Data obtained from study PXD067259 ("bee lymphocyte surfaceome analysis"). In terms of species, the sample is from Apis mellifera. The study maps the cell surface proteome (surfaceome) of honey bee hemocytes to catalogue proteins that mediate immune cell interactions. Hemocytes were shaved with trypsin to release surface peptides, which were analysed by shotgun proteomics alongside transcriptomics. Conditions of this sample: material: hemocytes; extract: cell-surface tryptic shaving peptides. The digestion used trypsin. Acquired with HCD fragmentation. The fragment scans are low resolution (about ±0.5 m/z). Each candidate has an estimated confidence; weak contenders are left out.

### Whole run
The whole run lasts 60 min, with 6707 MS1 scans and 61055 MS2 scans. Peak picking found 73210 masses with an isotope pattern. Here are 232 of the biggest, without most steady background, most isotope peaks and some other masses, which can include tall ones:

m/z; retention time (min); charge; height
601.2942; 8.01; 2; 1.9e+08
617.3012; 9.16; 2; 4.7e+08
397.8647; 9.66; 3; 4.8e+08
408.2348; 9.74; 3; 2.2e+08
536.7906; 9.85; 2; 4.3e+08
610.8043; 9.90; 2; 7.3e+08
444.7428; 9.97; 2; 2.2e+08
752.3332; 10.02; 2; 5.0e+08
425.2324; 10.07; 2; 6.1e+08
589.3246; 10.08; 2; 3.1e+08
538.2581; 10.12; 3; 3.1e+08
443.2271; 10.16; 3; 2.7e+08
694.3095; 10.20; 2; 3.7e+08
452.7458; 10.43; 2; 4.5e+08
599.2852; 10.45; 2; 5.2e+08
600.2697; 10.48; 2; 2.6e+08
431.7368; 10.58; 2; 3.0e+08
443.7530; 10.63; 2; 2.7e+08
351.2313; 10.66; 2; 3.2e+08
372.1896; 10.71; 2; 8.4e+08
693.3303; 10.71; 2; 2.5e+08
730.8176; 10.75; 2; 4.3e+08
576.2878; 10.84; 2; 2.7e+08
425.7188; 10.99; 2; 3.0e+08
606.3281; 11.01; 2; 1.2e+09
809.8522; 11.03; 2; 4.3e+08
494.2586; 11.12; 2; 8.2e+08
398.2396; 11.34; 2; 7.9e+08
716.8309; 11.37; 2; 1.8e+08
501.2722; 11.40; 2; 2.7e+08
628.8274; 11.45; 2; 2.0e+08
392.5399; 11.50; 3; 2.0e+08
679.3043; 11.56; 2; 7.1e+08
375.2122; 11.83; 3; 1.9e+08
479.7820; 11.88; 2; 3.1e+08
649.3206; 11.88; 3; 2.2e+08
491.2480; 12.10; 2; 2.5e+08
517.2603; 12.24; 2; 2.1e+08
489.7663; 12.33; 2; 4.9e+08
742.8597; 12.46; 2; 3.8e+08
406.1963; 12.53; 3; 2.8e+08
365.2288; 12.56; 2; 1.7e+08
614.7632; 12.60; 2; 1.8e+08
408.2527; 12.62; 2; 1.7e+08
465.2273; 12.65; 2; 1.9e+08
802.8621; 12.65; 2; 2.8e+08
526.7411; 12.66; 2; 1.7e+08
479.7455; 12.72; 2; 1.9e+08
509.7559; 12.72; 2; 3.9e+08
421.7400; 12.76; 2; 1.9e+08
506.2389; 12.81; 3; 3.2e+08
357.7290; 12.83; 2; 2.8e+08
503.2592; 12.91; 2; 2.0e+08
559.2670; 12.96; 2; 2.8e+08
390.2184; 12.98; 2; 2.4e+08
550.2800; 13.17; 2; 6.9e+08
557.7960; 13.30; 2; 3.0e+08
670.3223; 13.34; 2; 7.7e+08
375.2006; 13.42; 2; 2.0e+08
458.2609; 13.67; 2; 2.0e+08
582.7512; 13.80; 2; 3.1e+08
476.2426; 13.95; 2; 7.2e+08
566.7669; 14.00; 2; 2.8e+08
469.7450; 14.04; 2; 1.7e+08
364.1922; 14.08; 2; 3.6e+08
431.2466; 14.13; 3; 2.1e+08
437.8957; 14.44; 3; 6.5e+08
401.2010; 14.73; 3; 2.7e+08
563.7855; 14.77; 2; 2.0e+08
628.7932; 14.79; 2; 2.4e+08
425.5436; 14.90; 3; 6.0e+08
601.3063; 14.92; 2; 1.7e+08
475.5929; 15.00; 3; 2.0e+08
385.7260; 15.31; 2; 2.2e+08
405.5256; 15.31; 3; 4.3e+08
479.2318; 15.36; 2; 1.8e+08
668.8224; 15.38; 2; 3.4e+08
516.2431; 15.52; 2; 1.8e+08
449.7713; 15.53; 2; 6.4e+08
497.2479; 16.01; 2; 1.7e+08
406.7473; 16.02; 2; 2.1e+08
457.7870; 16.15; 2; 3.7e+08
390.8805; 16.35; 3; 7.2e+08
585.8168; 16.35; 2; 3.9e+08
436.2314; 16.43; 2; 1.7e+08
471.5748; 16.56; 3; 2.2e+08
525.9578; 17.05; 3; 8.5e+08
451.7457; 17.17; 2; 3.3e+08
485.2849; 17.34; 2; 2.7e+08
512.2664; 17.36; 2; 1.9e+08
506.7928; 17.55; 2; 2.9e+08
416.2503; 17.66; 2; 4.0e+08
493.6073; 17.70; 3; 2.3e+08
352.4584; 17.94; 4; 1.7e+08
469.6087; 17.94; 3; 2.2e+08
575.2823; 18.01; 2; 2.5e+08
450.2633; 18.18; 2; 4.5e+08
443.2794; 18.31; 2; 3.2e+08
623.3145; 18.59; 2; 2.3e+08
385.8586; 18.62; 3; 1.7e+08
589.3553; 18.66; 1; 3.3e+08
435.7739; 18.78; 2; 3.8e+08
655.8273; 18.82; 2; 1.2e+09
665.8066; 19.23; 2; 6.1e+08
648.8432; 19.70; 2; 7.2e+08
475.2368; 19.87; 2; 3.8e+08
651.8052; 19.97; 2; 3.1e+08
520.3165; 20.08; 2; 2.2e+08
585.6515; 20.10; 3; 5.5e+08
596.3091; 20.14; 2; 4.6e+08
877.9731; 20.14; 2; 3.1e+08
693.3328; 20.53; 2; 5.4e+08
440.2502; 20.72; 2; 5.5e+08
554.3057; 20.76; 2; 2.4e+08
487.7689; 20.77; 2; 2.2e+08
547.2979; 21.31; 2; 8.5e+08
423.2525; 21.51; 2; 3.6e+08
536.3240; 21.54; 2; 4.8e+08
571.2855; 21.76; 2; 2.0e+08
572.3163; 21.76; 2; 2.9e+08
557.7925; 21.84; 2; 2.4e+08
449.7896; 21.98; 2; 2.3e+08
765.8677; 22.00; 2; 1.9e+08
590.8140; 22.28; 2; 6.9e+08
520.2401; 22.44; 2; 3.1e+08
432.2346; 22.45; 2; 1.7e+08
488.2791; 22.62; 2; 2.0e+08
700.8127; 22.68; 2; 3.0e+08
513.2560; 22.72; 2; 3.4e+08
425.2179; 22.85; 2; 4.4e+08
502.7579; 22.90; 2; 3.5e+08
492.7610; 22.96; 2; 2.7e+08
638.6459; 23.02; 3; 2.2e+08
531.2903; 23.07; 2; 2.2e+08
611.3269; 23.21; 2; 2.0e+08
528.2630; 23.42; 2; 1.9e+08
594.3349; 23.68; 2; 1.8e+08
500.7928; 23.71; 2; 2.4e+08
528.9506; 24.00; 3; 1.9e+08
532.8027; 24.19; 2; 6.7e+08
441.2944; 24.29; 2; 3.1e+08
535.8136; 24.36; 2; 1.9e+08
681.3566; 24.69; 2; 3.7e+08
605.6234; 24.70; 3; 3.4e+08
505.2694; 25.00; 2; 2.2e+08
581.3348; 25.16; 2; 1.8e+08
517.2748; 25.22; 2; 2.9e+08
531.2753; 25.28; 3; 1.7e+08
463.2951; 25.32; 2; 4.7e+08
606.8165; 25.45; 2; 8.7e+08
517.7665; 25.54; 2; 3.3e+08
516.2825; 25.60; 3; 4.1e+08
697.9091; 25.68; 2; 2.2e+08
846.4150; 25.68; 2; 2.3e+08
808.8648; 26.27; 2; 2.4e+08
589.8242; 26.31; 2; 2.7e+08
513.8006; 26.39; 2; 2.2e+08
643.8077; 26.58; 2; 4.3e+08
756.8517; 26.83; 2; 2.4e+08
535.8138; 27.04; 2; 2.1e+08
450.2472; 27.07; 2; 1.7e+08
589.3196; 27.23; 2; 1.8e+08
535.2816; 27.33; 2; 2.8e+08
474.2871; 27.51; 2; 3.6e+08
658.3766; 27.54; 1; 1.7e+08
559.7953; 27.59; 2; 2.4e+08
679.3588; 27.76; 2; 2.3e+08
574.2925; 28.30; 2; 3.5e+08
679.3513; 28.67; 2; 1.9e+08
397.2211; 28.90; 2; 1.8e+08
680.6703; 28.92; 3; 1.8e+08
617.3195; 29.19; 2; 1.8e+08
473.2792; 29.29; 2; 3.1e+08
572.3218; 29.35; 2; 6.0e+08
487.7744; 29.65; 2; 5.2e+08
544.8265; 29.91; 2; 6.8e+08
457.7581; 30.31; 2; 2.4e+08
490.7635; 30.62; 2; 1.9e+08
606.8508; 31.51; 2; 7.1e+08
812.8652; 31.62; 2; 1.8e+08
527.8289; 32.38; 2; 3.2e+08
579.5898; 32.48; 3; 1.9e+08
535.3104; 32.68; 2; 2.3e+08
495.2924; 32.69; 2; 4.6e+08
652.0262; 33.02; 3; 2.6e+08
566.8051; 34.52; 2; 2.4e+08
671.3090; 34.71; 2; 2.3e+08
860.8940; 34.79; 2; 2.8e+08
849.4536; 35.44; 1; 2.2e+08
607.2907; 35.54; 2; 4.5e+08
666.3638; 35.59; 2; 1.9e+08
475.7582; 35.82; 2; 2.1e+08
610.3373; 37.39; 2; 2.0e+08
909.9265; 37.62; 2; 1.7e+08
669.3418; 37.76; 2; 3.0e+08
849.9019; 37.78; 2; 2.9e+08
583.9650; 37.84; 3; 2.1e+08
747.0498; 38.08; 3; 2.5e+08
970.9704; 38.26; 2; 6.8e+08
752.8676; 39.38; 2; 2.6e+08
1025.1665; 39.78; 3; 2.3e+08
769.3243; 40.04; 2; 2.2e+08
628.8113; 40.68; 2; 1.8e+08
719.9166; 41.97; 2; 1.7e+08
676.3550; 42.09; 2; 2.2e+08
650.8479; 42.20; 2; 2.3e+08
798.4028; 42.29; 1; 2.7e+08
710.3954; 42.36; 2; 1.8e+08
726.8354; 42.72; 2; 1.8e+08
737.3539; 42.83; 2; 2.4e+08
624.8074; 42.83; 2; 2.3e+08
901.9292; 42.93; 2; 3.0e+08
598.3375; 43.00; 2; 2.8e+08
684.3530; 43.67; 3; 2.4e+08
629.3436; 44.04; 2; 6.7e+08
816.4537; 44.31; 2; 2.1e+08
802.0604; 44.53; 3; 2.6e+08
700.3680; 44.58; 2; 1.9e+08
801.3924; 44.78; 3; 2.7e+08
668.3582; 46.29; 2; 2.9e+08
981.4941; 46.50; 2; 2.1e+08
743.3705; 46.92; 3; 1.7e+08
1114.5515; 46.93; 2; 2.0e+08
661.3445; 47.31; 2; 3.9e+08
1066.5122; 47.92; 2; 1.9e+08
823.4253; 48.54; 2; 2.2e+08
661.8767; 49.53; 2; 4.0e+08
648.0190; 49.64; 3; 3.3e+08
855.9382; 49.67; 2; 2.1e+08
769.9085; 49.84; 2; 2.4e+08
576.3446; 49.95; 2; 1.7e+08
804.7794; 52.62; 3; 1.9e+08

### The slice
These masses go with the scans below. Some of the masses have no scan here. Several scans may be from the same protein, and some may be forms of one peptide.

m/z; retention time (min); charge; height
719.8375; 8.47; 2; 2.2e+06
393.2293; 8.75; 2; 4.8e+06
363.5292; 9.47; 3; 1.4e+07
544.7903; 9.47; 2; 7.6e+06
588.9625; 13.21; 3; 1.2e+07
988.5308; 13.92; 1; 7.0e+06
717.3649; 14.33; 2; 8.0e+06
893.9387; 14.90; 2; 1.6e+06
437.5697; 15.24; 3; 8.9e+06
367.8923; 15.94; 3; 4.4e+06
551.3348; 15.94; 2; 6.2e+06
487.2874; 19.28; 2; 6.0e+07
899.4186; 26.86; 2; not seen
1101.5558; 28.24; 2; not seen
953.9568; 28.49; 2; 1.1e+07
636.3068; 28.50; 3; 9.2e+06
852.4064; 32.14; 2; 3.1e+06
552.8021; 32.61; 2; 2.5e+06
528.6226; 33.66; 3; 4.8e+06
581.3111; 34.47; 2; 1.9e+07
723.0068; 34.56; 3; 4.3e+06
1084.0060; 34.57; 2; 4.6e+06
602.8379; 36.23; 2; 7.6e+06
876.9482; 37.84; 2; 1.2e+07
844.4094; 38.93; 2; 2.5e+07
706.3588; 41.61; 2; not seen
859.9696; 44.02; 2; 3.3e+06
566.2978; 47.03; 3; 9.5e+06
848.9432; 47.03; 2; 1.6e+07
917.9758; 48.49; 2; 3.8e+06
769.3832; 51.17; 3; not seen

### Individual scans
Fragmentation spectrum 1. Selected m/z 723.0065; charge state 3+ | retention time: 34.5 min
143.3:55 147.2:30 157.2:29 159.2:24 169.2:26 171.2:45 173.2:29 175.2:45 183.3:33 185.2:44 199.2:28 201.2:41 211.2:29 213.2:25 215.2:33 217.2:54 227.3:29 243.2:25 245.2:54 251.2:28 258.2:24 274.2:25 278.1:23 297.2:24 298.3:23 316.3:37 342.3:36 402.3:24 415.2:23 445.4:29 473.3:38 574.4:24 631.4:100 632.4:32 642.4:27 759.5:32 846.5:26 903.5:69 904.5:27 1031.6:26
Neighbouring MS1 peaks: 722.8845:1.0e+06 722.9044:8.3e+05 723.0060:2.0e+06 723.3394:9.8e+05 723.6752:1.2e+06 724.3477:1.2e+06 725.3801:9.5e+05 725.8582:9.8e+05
Annotation: 175.2 -> y1 | 274.2 -> y2 | 402.3 -> y3 | 473.3 -> y4 | 574.4 -> y5 | 631.4 -> y6 | 316.3 -> y6^2+ | 759.5 -> y7 | 846.5 -> y8 | 903.5 -> y9 | 1031.6 -> y10 | 171.2 -> b2 | 415.2 -> b4 | 157.2 -> y1-18 | 143.3 -> a2 | 632.4 -> y6 iso1 | 904.5 -> y9 iso1
Top hit: GLEDYNPFAEQGSQGTAQVR
Conf.: firm
Other possibilities: none in contention

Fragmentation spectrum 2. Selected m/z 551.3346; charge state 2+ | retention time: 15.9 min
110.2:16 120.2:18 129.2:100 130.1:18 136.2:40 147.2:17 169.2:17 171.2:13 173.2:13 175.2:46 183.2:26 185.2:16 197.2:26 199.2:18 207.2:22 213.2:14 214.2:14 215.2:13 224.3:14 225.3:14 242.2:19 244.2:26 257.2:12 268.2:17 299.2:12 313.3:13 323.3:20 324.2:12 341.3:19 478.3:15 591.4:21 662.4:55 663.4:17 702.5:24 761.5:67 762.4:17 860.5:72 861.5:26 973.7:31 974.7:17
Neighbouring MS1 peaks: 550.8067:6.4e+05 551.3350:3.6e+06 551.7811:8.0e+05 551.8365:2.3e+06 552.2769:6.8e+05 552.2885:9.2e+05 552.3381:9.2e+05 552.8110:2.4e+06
Annotation: 175.2 -> y1 | 478.3 -> y4 | 591.4 -> y5 | 662.4 -> y6 | 761.5 -> y7 | 860.5 -> y8 | 973.7 -> y9 | 242.2 -> b2 | 341.3 -> b3 | 224.3 -> b2-18 | 225.3 -> b2-17 | 214.2 -> a2 | 313.3 -> a3 | 663.4 -> y6 iso1 | 762.4 -> y7 iso1 | 861.5 -> y8 iso1 | 974.7 -> y9 iso1
Top hit: KLVVAITSDR
Conf.: firm
Other possibilities: none in contention

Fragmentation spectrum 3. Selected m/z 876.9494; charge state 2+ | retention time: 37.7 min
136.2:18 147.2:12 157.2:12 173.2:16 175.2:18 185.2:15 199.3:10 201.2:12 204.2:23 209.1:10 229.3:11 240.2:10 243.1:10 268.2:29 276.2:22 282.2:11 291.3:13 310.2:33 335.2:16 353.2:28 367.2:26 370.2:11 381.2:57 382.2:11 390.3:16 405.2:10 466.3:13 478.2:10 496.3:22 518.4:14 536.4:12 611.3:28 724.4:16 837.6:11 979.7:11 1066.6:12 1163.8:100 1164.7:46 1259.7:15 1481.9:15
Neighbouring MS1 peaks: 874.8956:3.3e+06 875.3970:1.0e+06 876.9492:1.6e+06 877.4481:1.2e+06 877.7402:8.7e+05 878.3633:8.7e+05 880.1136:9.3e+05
Annotation: 175.2 -> y1 | 276.2 -> y2 | 405.2 -> y3 | 518.4 -> y4 | 979.7 -> y8 | 1066.6 -> y9 | 1163.8 -> y10 | 1481.9 -> y14 | 173.2 -> b2 | 157.2 -> y1-18 | 136.2 -> immonium Y | 1164.7 -> y10 iso1
Top hit: ATVGGGFPSGQYLLETR
Conf.: firm
Other possibilities: none in contention

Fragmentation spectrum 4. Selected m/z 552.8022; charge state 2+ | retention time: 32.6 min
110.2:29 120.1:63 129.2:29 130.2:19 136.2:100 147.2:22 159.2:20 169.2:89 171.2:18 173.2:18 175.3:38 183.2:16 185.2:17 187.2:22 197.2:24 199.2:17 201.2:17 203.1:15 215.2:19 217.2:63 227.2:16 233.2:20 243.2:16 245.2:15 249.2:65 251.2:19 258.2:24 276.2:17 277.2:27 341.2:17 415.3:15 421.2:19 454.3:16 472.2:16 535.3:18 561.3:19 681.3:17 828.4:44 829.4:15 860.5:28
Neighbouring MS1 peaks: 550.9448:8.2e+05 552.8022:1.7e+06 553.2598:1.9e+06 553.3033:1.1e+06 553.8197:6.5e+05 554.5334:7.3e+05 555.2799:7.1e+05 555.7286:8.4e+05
Annotation: 147.2 -> y1 | 276.2 -> y2 | 561.3 -> y5 | 860.5 -> y8 | 245.2 -> b2 | 129.2 -> y1-18 | 258.2 -> y2-18 | 227.2 -> b2-18 | 217.2 -> a2
Top hit: LMDAITALEK
Conf.: good
Other possibilities: none in contention

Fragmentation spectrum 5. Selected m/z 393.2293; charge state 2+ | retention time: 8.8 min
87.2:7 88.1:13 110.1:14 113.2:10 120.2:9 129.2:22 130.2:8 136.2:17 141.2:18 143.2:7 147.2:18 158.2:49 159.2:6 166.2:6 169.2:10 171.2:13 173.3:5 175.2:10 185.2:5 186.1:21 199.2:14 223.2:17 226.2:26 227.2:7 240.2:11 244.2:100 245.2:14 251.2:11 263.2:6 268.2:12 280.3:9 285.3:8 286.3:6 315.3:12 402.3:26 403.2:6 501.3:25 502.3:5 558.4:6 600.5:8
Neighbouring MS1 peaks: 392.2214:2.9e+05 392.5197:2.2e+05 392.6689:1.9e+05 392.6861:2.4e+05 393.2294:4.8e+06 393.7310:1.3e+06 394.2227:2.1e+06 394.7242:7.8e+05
Annotation: 147.2 -> y1 | 244.2 -> y2 | 315.3 -> y3 | 402.3 -> y4 | 501.3 -> y5 | 251.2 -> y5^2+ | 600.5 -> y6 | 186.1 -> b2 | 285.3 -> b3 | 129.2 -> y1-18 | 226.2 -> y2-18 | 169.2 -> b2-17 | 268.2 -> b3-17 | 87.2 -> a1 | 158.2 -> a2 | 403.2 -> y4 iso1 | 502.3 -> y5 iso1
Top hit: NAVVSAPK
Conf.: firm
Other possibilities: none in contention

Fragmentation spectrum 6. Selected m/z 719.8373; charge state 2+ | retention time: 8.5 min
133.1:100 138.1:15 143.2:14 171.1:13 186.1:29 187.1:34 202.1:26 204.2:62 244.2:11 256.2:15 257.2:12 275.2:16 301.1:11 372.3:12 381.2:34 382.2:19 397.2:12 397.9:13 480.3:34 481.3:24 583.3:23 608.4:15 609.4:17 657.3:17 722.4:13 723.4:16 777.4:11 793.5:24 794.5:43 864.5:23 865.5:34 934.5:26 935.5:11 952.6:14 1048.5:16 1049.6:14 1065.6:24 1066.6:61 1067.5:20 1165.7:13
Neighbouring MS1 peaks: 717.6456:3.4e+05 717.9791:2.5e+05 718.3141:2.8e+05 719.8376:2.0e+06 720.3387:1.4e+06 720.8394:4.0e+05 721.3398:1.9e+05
Annotation: 133.1 -> y1 | 204.2 -> y2 | 275.2 -> y3 | 244.2 -> b2 | 381.2 -> b3 | 480.3 -> b4 | 608.4 -> b5 | 722.4 -> b6 | 793.5 -> b7 | 397.2 -> b7^2+ | 864.5 -> b8 | 1065.6 -> b10 | 186.1 -> y2-18 | 187.1 -> y2-17 | 934.5 -> b9-17 | 1048.5 -> b10-17 | 935.5 -> b9-17 iso1
Top hit: NEHVQNAASNVAAN
Conf.: firm
Other possibilities: none in contention

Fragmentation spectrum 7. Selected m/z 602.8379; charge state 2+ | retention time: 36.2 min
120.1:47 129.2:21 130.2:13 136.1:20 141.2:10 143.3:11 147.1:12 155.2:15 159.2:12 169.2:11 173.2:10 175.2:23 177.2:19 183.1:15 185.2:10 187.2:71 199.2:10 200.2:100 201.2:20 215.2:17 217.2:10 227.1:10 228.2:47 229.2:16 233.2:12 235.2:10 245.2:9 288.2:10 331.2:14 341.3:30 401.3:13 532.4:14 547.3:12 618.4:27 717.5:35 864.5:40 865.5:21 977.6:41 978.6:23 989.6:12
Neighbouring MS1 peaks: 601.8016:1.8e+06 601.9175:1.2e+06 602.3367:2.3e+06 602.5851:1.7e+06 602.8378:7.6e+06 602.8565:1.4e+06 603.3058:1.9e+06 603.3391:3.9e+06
Annotation: 175.2 -> y1 | 331.2 -> y3 | 547.3 -> y5 | 618.4 -> y6 | 717.5 -> y7 | 864.5 -> y8 | 977.6 -> y9 | 228.2 -> b2 | 341.3 -> b3 | 215.2 -> y2-17 | 200.2 -> a2 | 120.1 -> immonium F | 865.5 -> y8 iso1 | 978.6 -> y9 iso1
Top hit: NILFVASEVGR
Conf.: firm
Other possibilities: none in contention

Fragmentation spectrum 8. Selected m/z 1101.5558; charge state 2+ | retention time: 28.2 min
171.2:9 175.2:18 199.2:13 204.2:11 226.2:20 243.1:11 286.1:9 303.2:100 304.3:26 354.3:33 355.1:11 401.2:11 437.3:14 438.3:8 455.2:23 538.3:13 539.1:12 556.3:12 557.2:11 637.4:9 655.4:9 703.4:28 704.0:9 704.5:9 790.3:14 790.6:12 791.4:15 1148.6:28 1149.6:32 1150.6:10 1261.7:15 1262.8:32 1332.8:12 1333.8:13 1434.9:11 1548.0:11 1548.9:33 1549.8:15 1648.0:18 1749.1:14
Annotation: 175.2 -> y1 | 303.2 -> y2 | 703.4 -> y6 | 790.6 -> y7 | 1148.6 -> y11 | 1261.7 -> y12 | 1332.8 -> y13 | 1548.0 -> y15 | 199.2 -> b2 | 455.2 -> b4 | 556.3 -> b5 | 655.4 -> b6 | 286.1 -> y2-17 | 401.2 -> y3-17 | 437.3 -> b4-18 | 538.3 -> b5-18 | 637.4 -> b6-18 | 171.2 -> a2 | 1333.8 -> y13 iso1
Top hit: TPQQTVNTALGSTISPTSDQR
Conf.: firm
Other possibilities: none in contention

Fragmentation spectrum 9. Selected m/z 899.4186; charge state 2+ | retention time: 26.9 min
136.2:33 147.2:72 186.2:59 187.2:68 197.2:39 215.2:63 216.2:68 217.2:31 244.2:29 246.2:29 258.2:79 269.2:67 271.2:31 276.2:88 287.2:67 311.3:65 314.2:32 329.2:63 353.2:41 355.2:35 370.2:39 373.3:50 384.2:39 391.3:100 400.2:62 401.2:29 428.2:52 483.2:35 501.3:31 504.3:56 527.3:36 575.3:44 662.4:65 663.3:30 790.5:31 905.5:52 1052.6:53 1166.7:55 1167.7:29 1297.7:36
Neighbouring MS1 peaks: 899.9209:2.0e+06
Annotation: 147.2 -> y1 | 276.2 -> y2 | 391.3 -> y3 | 504.3 -> y4 | 575.3 -> y5 | 662.4 -> y6 | 790.5 -> y7 | 905.5 -> y8 | 1052.6 -> y9 | 1166.7 -> y10 | 1297.7 -> y11 | 215.2 -> b2 | 329.2 -> b3 | 400.2 -> b4 | 501.3 -> b5 | 197.2 -> b2-18 | 311.3 -> b3-18 | 483.2 -> b5-18 | 187.2 -> a2 | 663.3 -> y6 iso1 | 1167.7 -> y10 iso1
Top hit: LTNATMNFDQSAIDEK
Conf.: firm
Other possibilities: none in contention

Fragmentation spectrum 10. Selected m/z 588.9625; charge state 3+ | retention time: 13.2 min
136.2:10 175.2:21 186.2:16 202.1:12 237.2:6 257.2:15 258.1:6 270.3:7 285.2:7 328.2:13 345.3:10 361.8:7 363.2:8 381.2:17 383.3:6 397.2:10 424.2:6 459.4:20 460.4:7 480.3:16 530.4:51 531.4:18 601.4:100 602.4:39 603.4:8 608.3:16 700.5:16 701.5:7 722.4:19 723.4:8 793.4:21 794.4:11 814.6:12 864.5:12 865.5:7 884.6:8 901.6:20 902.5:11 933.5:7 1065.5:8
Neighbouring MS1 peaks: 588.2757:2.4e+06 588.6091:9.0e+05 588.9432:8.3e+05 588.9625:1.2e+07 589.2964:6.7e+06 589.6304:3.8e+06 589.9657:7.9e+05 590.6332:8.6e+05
Against scan 6, the neutral mass is about 326.21 Da heavier. The peaks in common include that scan's b3, b4, b5, b6, b7, b7^2+, b8 and b10. Moved by the same mass: scan 6's y1 to 459.4 (y4 here), y2 to 530.4 (y5 here), y3 to 601.4 (y6 here).
Annotation: 175.2 -> y1 | 345.3 -> y3 | 459.4 -> y4 | 530.4 -> y5 | 601.4 -> y6 | 700.5 -> y7 | 814.6 -> y8 | 901.6 -> y9 | 381.2 -> b3 | 480.3 -> b4 | 608.3 -> b5 | 722.4 -> b6 | 361.8 -> b6^2+ | 793.4 -> b7 | 397.2 -> b7^2+ | 864.5 -> b8 | 1065.5 -> b10 | 257.2 -> y2-17 | 328.2 -> y3-17 | 884.6 -> y9-17 | 363.2 -> b3-18 | 933.5 -> b9-18 | 460.4 -> y4 iso1 | 531.4 -> y5 iso1 | 602.4 -> y6 iso1 | 701.5 -> y7 iso1 | 723.4 -> b6 iso1 | 794.4 -> b7 iso1 | 865.5 -> b8 iso1 | 902.5 -> y9 iso1
Top hit: NEHVQNAASNVAANAVR
Conf.: firm
Other possibilities: none in contention

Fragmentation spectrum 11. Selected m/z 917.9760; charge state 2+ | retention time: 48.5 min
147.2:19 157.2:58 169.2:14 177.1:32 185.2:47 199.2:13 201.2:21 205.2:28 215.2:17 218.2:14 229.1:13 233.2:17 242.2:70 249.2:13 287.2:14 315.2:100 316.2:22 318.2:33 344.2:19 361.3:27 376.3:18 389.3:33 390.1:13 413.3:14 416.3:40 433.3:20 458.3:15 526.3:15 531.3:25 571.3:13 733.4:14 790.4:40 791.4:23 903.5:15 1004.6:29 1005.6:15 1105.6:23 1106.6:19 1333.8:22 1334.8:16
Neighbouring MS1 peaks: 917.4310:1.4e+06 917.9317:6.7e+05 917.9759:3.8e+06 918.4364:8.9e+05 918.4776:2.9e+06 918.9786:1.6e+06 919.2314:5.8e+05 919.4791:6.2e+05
Annotation: 147.2 -> y1 | 218.2 -> y2 | 315.2 -> y3 | 416.3 -> y4 | 531.3 -> y5 | 733.4 -> y7 | 790.4 -> y8 | 903.5 -> y9 | 1004.6 -> y10 | 1105.6 -> y11 | 1333.8 -> y13 | 185.2 -> b2 | 242.2 -> b3 | 389.3 -> b4 | 201.2 -> y2-17 | 157.2 -> a2 | 361.3 -> a4 | 791.4 -> y8 iso1 | 1005.6 -> y10 iso1 | 1106.6 -> y11 iso1 | 1334.8 -> y13 iso1
Top hit: AIGFLDLTTLGSDDTPAK
Conf.: firm
Other possibilities: none in contention

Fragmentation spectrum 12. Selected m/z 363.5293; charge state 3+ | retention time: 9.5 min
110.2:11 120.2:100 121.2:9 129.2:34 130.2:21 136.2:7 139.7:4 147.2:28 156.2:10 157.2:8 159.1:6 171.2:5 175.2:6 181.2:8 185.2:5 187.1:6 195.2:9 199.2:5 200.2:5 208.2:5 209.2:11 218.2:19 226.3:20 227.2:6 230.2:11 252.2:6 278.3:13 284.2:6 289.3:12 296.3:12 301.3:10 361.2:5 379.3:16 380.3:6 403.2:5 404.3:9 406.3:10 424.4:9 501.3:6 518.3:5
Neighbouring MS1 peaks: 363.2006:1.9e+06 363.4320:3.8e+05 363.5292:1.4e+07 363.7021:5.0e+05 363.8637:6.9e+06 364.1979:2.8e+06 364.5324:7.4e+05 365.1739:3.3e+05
Annotation: 147.2 -> y1 | 218.2 -> y2 | 289.3 -> y3 | 404.3 -> y4 | 518.3 -> y5 | 226.3 -> b2 | 424.4 -> b4 | 129.2 -> y1-18 | 501.3 -> y5-17 | 208.2 -> b2-18 | 209.2 -> b2-17 | 406.3 -> b4-18 | 120.2 -> immonium F
Top hit: KPPTFNDAAK
Conf.: firm
Other possibilities: none in contention

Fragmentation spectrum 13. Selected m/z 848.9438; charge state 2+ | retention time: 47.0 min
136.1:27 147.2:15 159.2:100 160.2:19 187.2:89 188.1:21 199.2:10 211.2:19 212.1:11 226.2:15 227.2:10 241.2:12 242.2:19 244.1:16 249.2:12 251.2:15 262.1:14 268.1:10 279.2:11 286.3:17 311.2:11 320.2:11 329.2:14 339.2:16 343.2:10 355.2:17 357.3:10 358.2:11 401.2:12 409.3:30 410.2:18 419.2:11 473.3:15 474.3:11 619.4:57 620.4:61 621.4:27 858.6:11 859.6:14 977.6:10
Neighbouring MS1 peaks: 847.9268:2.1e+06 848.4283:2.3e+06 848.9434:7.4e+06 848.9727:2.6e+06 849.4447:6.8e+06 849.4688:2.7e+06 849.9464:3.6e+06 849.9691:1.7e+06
Annotation: 147.2 -> y1 | 262.1 -> y2 | 409.3 -> y3 | 619.4 -> y5 | 187.2 -> b2 | 286.3 -> b3 | 268.1 -> b3-18 | 355.2 -> b4-18 | 159.2 -> a2 | 136.1 -> immonium Y
Top hit: SVVSYSVDQLPLFDK
Conf.: good
Other possibilities: none in contention

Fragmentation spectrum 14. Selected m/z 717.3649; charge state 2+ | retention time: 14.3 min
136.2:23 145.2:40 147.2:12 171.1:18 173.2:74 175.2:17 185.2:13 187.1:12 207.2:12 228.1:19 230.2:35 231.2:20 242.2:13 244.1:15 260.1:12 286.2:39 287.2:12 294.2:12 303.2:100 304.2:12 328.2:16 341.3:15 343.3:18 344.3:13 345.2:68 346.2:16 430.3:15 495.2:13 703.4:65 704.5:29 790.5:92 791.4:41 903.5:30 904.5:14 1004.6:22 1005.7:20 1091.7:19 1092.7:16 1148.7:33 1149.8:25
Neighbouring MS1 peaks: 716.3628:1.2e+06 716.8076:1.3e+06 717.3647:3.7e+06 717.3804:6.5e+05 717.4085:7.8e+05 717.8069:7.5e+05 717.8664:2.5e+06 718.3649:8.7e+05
Relative to scan 8, this peptide measures about 768.38 Da lighter. The peaks in common include scan 8's y1, y2, y6, y7 and y11.
Annotation: 175.2 -> y1 | 303.2 -> y2 | 703.4 -> y6 | 790.5 -> y7 | 903.5 -> y8 | 1004.6 -> y9 | 1091.7 -> y10 | 1148.7 -> y11 | 173.2 -> b2 | 286.2 -> b3 | 343.3 -> b4 | 430.3 -> b5 | 145.2 -> a2 | 704.5 -> y6 iso1 | 791.4 -> y7 iso1 | 904.5 -> y8 iso1 | 1092.7 -> y10 iso1 | 1149.8 -> y11 iso1
Top hit: TALGSTISPTSDQR
Conf.: firm
Other possibilities: none in contention

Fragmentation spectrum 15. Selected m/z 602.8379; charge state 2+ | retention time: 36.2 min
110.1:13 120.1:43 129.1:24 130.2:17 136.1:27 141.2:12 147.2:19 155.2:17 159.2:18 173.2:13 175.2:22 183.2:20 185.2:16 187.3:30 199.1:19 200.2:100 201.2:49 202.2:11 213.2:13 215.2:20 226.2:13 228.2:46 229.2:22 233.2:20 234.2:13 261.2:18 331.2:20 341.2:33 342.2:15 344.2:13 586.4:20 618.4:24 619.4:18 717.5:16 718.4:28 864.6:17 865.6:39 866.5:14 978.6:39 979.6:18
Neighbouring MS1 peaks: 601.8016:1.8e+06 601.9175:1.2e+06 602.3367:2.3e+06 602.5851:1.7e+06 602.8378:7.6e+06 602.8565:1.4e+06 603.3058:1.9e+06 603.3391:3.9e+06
The same precursor as scan 7 and at about the same time. The peaks in common include scan 7's b2, b3, y1, y3, y6, y7 and y8.
Annotation: 175.2 -> y1 | 331.2 -> y3 | 618.4 -> y6 | 717.5 -> y7 | 864.6 -> y8 | 228.2 -> b2 | 341.2 -> b3 | 215.2 -> y2-17 | 200.2 -> a2 | 120.1 -> immonium F
Top hit: NILFVASEVGR
Conf.: firm
Other possibilities: none in contention

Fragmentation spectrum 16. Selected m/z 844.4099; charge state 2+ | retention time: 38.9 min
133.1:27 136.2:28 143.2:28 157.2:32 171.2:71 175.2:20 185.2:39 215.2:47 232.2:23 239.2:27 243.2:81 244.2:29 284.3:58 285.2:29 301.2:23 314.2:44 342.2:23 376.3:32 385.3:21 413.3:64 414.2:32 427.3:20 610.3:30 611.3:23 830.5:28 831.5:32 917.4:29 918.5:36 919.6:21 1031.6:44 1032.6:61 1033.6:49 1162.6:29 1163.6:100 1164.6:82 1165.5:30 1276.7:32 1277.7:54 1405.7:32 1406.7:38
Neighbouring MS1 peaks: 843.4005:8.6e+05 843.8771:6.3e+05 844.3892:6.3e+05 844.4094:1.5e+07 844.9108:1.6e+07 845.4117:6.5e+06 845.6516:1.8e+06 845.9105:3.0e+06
Annotation: 175.2 -> y1 | 232.2 -> y2 | 376.3 -> y4 | 610.3 -> y6 | 830.5 -> y8 | 917.4 -> y9 | 1031.6 -> y10 | 1162.6 -> y11 | 171.2 -> b2 | 284.3 -> b3 | 413.3 -> b4 | 157.2 -> y1-18 | 215.2 -> y2-17 | 301.2 -> y3-18 | 143.2 -> a2 | 385.3 -> a4 | 136.2 -> immonium Y
Top hit: VAIEIMNSGYSFGSGR
Conf.: firm
Other possibilities: none in contention

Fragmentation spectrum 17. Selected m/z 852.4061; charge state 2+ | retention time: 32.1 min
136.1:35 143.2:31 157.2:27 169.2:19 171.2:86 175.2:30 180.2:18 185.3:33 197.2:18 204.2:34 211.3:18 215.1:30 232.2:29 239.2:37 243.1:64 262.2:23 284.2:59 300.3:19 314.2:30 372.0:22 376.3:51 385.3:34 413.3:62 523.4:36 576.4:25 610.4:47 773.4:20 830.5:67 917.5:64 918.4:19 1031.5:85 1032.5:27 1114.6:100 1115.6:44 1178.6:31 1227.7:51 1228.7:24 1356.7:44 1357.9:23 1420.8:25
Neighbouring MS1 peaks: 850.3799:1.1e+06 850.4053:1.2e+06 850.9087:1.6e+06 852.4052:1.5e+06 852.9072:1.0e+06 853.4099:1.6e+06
Compared with scan 16, the neutral mass is about 15.99 Da heavier. Recurring here: scan 16's b4, y1, y2, y4, y6, y8, y9 and y10. Moved by the same mass: scan 16's y11 to 1178.6.
Annotation: 175.2 -> y1 | 232.2 -> y2 | 376.3 -> y4 | 523.4 -> y5 | 610.4 -> y6 | 773.4 -> y7 | 830.5 -> y8 | 917.5 -> y9 | 1031.5 -> y10 | 1178.6 -> y11 | 1420.8 -> y13 | 171.2 -> b2 | 284.2 -> b3 | 413.3 -> b4 | 157.2 -> y1-18 | 143.2 -> a2 | 385.3 -> a4 | 136.1 -> immonium Y | 918.4 -> y9 iso1 | 1032.5 -> y10 iso1
Top hit: VAIEIM(+15.99)NSGYSFGSGR
Conf.: firm
Other possibilities: none in contention

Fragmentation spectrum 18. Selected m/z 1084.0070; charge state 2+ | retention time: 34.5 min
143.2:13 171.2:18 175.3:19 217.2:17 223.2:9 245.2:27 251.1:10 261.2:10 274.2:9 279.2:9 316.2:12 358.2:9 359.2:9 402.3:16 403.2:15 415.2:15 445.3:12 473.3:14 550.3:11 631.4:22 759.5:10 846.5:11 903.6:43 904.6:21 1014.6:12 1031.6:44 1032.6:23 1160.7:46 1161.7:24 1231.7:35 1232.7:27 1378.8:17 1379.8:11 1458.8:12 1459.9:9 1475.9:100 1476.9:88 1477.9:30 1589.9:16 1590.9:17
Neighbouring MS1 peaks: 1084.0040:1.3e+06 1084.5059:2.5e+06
The same neutral mass as scan 1, in a different charge state and at about the same time. Shared peaks include that scan's y2, y3, y4, y6, y7, y8, y9 and y10.
Annotation: 175.3 -> y1 | 274.2 -> y2 | 402.3 -> y3 | 473.3 -> y4 | 631.4 -> y6 | 759.5 -> y7 | 846.5 -> y8 | 903.6 -> y9 | 1031.6 -> y10 | 1160.7 -> y11 | 1231.7 -> y12 | 1378.8 -> y13 | 1475.9 -> y14 | 1589.9 -> y15 | 171.2 -> b2 | 415.2 -> b4 | 1014.6 -> y10-17 | 1458.8 -> y14-17 | 143.2 -> a2 | 550.3 -> a5 | 904.6 -> y9 iso1 | 1032.6 -> y10 iso1 | 1161.7 -> y11 iso1 | 1232.7 -> y12 iso1 | 1379.8 -> y13 iso1 | 1459.9 -> y14-17 iso1 | 1476.9 -> y14 iso1 | 1590.9 -> y15 iso1
Top hit: GLEDYNPFAEQGSQGTAQVR
Conf.: firm
Other possibilities: none in contention

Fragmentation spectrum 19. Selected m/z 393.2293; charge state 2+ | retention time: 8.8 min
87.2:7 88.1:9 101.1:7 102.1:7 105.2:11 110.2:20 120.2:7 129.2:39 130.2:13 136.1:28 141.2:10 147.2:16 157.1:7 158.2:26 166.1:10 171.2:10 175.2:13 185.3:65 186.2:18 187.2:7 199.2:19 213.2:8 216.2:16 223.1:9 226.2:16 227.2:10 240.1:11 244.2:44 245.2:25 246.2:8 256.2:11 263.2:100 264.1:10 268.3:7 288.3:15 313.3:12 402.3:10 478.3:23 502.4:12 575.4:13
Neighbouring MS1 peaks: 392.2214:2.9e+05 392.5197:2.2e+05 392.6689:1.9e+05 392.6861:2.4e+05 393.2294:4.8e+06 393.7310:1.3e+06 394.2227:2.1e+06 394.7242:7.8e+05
Same precursor as scan 5 and at about the same time. The peaks in common include that scan's y1, y2 and y4.
Annotation: 147.2 -> y1 | 244.2 -> y2 | 402.3 -> y4 | 129.2 -> y1-18 | 226.2 -> y2-18 | 268.3 -> b3-17 | 87.2 -> a1 | 158.2 -> a2
Top hit: NAVVSAPK
Conf.: good
Other possibilities: none in contention

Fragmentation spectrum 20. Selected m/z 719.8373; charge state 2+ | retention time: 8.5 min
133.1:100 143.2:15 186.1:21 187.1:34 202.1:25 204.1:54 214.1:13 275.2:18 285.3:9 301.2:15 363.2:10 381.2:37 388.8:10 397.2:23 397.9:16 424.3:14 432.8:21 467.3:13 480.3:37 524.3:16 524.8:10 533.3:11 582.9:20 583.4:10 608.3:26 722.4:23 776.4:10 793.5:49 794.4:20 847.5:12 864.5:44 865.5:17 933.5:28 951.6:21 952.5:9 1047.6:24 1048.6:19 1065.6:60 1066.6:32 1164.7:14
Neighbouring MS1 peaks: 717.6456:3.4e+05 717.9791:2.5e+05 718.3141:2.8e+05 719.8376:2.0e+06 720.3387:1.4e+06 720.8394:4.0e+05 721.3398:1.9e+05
Same precursor as scan 6 and at about the same time. Shared peaks include scan 6's b6, b7, b7^2+, b8, b10, y1, y2 and y3.
Annotation: 133.1 -> y1 | 204.1 -> y2 | 275.2 -> y3 | 381.2 -> b3 | 480.3 -> b4 | 608.3 -> b5 | 722.4 -> b6 | 793.5 -> b7 | 397.2 -> b7^2+ | 864.5 -> b8 | 432.8 -> b8^2+ | 951.6 -> b9 | 1065.6 -> b10 | 533.3 -> b10^2+ | 1164.7 -> b11 | 582.9 -> b11^2+ | 186.1 -> y2-18 | 187.1 -> y2-17 | 363.2 -> b3-18 | 776.4 -> b7-17 | 847.5 -> b8-17 | 933.5 -> b9-18 | 1047.6 -> b10-18 | 794.4 -> b7 iso1 | 865.5 -> b8 iso1 | 952.5 -> b9 iso1 | 1048.6 -> b10-18 iso1 | 1066.6 -> b10 iso1
Top hit: NEHVQNAASNVAAN
Conf.: firm
Other possibilities: none in contention

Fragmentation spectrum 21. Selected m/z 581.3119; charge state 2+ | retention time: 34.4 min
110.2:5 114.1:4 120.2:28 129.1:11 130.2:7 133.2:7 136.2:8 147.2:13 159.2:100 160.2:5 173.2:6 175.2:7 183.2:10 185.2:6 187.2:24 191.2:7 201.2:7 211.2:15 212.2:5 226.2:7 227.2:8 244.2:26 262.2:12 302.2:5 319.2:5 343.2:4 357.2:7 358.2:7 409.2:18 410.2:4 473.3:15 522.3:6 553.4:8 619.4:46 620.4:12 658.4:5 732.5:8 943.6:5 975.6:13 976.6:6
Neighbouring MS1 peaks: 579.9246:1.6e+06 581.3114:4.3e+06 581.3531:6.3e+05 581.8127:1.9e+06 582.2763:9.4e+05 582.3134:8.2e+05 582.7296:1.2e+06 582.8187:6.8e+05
Compared with scan 13, this peptide measures about 535.26 Da lighter. The peaks in common include scan 13's b2, y1, y2, y3 and y5.
Annotation: 147.2 -> y1 | 262.2 -> y2 | 409.2 -> y3 | 522.3 -> y4 | 619.4 -> y5 | 732.5 -> y6 | 975.6 -> y8 | 187.2 -> b2 | 302.2 -> b3 | 129.1 -> y1-18 | 244.2 -> y2-18 | 159.2 -> a2 | 120.2 -> immonium F | 410.2 -> y3 iso1 | 620.4 -> y5 iso1 | 976.6 -> y8 iso1
Top hit: SVDQLPLFDK
Conf.: firm
Other possibilities: none in contention

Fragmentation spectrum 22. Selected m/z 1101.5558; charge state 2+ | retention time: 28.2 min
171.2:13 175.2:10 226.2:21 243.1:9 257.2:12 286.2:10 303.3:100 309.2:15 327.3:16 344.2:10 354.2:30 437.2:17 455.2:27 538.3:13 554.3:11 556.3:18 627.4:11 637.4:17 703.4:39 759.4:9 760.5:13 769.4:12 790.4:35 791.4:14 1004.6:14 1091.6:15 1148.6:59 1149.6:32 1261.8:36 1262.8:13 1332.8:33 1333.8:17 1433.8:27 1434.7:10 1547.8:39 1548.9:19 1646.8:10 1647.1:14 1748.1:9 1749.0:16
The same precursor as scan 8 and at about the same time. The peaks in common include that scan's y1, y2, y6, y7, y11, y12, y13 and y15.
Annotation: 175.2 -> y1 | 303.3 -> y2 | 703.4 -> y6 | 790.4 -> y7 | 1004.6 -> y9 | 1091.6 -> y10 | 1148.6 -> y11 | 1261.8 -> y12 | 1332.8 -> y13 | 1433.8 -> y14 | 1547.8 -> y15 | 1646.8 -> y16 | 1748.1 -> y17 | 327.3 -> b3 | 455.2 -> b4 | 556.3 -> b5 | 769.4 -> b7 | 286.2 -> y2-17 | 309.2 -> b3-18 | 437.2 -> b4-18 | 538.3 -> b5-18 | 637.4 -> b6-18 | 171.2 -> a2 | 627.4 -> a6 | 791.4 -> y7 iso1 | 1149.6 -> y11 iso1 | 1262.8 -> y12 iso1 | 1333.8 -> y13 iso1 | 1434.7 -> y14 iso1 | 1548.9 -> y15 iso1
Top hit: TPQQTVNTALGSTISPTSDQR
Conf.: firm
Other possibilities: none in contention

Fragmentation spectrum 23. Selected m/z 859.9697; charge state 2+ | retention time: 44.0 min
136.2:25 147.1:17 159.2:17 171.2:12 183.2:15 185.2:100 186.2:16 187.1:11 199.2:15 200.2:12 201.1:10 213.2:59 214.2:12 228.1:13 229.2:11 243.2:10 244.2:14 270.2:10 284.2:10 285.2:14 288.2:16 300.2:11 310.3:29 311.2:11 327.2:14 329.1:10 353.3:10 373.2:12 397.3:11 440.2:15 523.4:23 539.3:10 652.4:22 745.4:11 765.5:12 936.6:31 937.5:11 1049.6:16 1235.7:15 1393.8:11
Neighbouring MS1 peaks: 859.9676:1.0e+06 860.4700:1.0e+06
Annotation: 147.1 -> y1 | 310.3 -> y2 | 765.5 -> y6 | 936.6 -> y8 | 1049.6 -> y9 | 1235.7 -> y11 | 1393.8 -> y13 | 213.2 -> b2 | 185.2 -> a2 | 523.4 -> y4 or b6-18 | 652.4 -> y5 or b7-18 | 136.2 -> immonium Y
Top hit: VILGTGELGNLENVYK
Conf.: firm
Other possibilities: none in contention

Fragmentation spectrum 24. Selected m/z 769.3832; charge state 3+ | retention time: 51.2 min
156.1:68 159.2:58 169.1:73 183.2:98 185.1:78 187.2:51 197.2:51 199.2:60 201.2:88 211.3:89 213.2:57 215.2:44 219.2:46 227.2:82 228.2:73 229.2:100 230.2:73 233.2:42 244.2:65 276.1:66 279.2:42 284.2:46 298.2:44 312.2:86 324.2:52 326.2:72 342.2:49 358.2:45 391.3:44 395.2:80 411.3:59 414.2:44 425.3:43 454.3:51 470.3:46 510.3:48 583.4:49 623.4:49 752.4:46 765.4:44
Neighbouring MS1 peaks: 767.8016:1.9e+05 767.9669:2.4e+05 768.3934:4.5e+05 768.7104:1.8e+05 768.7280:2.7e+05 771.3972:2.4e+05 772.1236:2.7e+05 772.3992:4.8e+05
Annotation: -
Top hit: unassigned

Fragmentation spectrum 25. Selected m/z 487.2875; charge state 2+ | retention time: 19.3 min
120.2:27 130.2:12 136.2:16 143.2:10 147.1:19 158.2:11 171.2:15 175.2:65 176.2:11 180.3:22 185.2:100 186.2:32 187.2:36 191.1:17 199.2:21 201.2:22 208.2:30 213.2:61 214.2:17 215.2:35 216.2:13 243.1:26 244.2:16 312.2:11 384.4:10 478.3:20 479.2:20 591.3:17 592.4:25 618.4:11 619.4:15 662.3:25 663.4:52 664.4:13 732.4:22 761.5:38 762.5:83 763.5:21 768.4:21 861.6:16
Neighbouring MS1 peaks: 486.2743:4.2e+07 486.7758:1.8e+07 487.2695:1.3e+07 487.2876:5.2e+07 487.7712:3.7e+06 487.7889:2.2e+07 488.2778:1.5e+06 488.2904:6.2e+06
Relative to scan 2, this peptide measures about 128.09 Da lighter. Shared peaks include scan 2's y1, y5, y6 and y7. Shifted by that mass: that scan's b3 to 213.2 (b2 here).
Annotation: 175.2 -> y1 | 591.3 -> y5 | 662.3 -> y6 | 761.5 -> y7 | 213.2 -> b2 | 312.2 -> b3 | 158.2 -> y1-17 | 185.2 -> a2
Top hit: LVVAITSDR
Conf.: firm
Other possibilities: none in contention

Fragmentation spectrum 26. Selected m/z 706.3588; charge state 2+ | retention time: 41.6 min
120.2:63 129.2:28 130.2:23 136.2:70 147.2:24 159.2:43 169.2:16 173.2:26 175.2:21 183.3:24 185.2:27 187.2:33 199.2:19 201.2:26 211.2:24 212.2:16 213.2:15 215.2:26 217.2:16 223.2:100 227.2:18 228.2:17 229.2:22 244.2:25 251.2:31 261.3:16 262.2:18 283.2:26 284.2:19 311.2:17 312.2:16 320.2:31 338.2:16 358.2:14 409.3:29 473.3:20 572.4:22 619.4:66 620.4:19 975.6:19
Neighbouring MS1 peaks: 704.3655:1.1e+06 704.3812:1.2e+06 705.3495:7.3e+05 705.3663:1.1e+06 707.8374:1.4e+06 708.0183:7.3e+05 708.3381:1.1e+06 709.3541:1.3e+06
Compared with scan 21, this peptide measures about 250.09 Da heavier. The peaks in common include that scan's y1, y2, y3, y5 and y8.
Annotation: 147.2 -> y1 | 262.2 -> y2 | 409.3 -> y3 | 619.4 -> y5 | 975.6 -> y8 | 251.2 -> b2 | 338.2 -> b3 | 129.2 -> y1-18 | 244.2 -> y2-18 | 320.2 -> b3-18 | 223.2 -> a2 | 120.2 -> immonium F | 136.2 -> immonium Y | 620.4 -> y5 iso1
Top hit: SYSVDQLPLFDK
Conf.: firm
Other possibilities: none in contention

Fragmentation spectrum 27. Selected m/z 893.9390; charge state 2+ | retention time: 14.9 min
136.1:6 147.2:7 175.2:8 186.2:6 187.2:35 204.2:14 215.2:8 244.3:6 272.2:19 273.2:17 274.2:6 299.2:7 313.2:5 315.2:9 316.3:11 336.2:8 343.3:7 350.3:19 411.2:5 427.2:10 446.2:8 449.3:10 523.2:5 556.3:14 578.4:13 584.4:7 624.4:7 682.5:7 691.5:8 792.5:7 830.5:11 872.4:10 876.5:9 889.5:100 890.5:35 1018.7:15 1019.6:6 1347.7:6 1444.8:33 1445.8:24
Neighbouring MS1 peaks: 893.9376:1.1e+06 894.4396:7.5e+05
Annotation: 175.2 -> y1 | 523.2 -> y4 | 792.5 -> y7 | 889.5 -> y8 | 1018.7 -> y9 | 1347.7 -> y12 | 1444.8 -> y13 | 215.2 -> b2 | 343.3 -> b3 | 872.4 -> y8-17 | 187.2 -> a2 | 315.2 -> a3 | 136.1 -> immonium Y | 890.5 -> y8 iso1 | 1019.6 -> y9 iso1 | 1445.8 -> y13 iso1
Top hit: TLQPSNQEPPATNYAR
Conf.: firm
Other possibilities: none in contention

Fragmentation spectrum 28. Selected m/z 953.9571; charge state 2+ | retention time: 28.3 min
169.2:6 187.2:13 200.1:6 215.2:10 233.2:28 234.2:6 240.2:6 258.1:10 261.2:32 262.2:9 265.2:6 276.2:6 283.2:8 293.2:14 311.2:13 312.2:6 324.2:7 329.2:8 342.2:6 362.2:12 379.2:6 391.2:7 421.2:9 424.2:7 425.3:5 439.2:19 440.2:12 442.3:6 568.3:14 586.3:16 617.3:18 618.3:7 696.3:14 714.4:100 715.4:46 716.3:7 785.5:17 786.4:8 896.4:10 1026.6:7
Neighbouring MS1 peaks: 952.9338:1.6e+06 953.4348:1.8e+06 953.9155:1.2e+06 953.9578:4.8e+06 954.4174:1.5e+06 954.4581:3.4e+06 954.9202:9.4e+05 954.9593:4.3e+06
Annotation: 276.2 -> y2 | 391.2 -> y3 | 617.3 -> y5 | 714.4 -> y6 | 785.5 -> y7 | 1026.6 -> y9 | 261.2 -> b2 | 424.2 -> b3 | 258.1 -> y2-18 | 696.3 -> y6-18 | 896.4 -> y8-17 | 233.2 -> a2 | 618.3 -> y5 iso1 | 715.4 -> y6 iso1 | 786.4 -> y7 iso1
Top hit: IFYEQAEIQAPPEDEK
Conf.: firm
Other possibilities: none in contention

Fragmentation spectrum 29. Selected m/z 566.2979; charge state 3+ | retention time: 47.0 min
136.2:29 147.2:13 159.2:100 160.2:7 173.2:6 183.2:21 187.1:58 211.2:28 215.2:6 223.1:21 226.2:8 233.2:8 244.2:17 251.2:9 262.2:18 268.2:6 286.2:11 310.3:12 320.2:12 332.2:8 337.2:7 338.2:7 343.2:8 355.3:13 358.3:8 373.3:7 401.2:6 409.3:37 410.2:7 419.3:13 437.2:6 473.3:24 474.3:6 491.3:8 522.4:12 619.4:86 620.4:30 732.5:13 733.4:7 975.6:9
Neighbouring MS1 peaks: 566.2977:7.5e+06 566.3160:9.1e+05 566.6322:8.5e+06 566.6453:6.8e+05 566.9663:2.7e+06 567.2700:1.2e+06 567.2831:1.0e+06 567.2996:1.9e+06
Same neutral mass as scan 13, in a different charge state and at about the same time. The peaks in common include that scan's b2, b3, y1, y2, y3 and y5.
Annotation: 147.2 -> y1 | 262.2 -> y2 | 409.3 -> y3 | 522.4 -> y4 | 619.4 -> y5 | 310.3 -> y5^2+ | 732.5 -> y6 | 975.6 -> y8 | 187.1 -> b2 | 286.2 -> b3 | 373.3 -> b4 | 419.3 -> b8^2+ | 244.2 -> y2-18 | 268.2 -> b3-18 | 355.3 -> b4-18 | 159.2 -> a2 | 136.2 -> immonium Y | 620.4 -> y5 iso1 | 733.4 -> y6 iso1
Top hit: SVVSYSVDQLPLFDK
Conf.: firm
Other possibilities: none in contention

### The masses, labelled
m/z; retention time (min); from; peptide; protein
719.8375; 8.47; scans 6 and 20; NEHVQNAASNVAAN; Secretory carrier-associated membrane protein (A0A7M7GNN6)
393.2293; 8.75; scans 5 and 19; NAVVSAPK; ATP synthase subunit gamma (A0A7M7RBY2)
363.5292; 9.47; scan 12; KPPTFNDAAK; ATP synthase subunit gamma (A0A7M7RBY2)
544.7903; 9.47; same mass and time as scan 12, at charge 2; KPPTFNDAAK; ATP synthase subunit gamma (A0A7M7RBY2)
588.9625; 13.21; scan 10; NEHVQNAASNVAANAVR; Secretory carrier-associated membrane protein (A0A7M7GNN6)
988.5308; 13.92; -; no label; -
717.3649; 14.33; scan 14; TALGSTISPTSDQR; Secretory carrier-associated membrane protein (A0A7M7GNN6)
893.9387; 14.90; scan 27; TLQPSNQEPPATNYAR; Secretory carrier-associated membrane protein (A0A7M7GNN6)
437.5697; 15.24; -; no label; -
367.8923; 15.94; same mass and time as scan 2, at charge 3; KLVVAITSDR; ATP synthase subunit gamma (A0A7M7RBY2)
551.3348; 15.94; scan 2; KLVVAITSDR; ATP synthase subunit gamma (A0A7M7RBY2)
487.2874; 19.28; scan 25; LVVAITSDR; ATP synthase subunit gamma (A0A7M7RBY2)
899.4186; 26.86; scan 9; LTNATMNFDQSAIDEK; deoxyribose-phosphate aldolase (A0A7M7R8V0)
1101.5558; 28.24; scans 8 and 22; TPQQTVNTALGSTISPTSDQR; Secretory carrier-associated membrane protein (A0A7M7GNN6)
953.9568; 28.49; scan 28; IFYEQAEIQAPPEDEK; ATP synthase subunit gamma (A0A7M7RBY2)
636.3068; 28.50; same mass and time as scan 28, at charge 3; IFYEQAEIQAPPEDEK; ATP synthase subunit gamma (A0A7M7RBY2)
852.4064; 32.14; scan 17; VAIEIM(+15.99)NSGYSFGSGR; ATP synthase subunit gamma (A0A7M7RBY2)
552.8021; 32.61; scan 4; LMDAITALEK; deoxyribose-phosphate aldolase (A0A7M7R8V0)
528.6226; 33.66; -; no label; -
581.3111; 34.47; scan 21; SVDQLPLFDK; ATP synthase subunit gamma (A0A7M7RBY2)
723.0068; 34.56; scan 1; GLEDYNPFAEQGSQGTAQVR; Secretory carrier-associated membrane protein (A0A7M7GNN6)
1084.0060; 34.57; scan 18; GLEDYNPFAEQGSQGTAQVR; Secretory carrier-associated membrane protein (A0A7M7GNN6)
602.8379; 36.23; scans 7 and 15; NILFVASEVGR; ATP synthase subunit gamma (A0A7M7RBY2)
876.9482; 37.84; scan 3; ATVGGGFPSGQYLLETR; deoxyribose-phosphate aldolase (A0A7M7R8V0)
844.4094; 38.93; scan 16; VAIEIMNSGYSFGSGR; ATP synthase subunit gamma (A0A7M7RBY2)
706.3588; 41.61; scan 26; SYSVDQLPLFDK; ATP synthase subunit gamma (A0A7M7RBY2)
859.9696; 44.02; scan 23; VILGTGELGNLENVYK; deoxyribose-phosphate aldolase (A0A7M7R8V0)
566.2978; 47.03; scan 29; SVVSYSVDQLPLFDK; ATP synthase subunit gamma (A0A7M7RBY2)
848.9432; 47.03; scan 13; SVVSYSVDQLPLFDK; ATP synthase subunit gamma (A0A7M7RBY2)
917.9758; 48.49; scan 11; AIGFLDLTTLGSDDTPAK; deoxyribose-phosphate aldolase (A0A7M7R8V0)
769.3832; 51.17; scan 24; no label; -

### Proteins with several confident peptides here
- Scans 1, 6, 8, 10, 14, 18, 20, 22 and 27: 6 peptides of Secretory carrier-associated membrane protein (410441, A0A7M7GNN6). These scans cover residues 35-54, 73-109 and 326-342 of its 354 residues.
- Scans 2, 5, 7, 12, 13, 15, 16, 17, 19, 21, 25, 26, 28 and 29: 10 peptides of ATP synthase subunit gamma (552699, A0A7M7RBY2). These scans cover residues 73-98, 146-182 and 190-212 of its 296 residues.
- Scans 3, 4, 9, 11 and 23: 5 peptides of deoxyribose-phosphate aldolase (551986, A0A7M7R8V0). These scans cover residues 6-21, 44-61, 93-102, 112-128 and 178-193 of its 293 residues.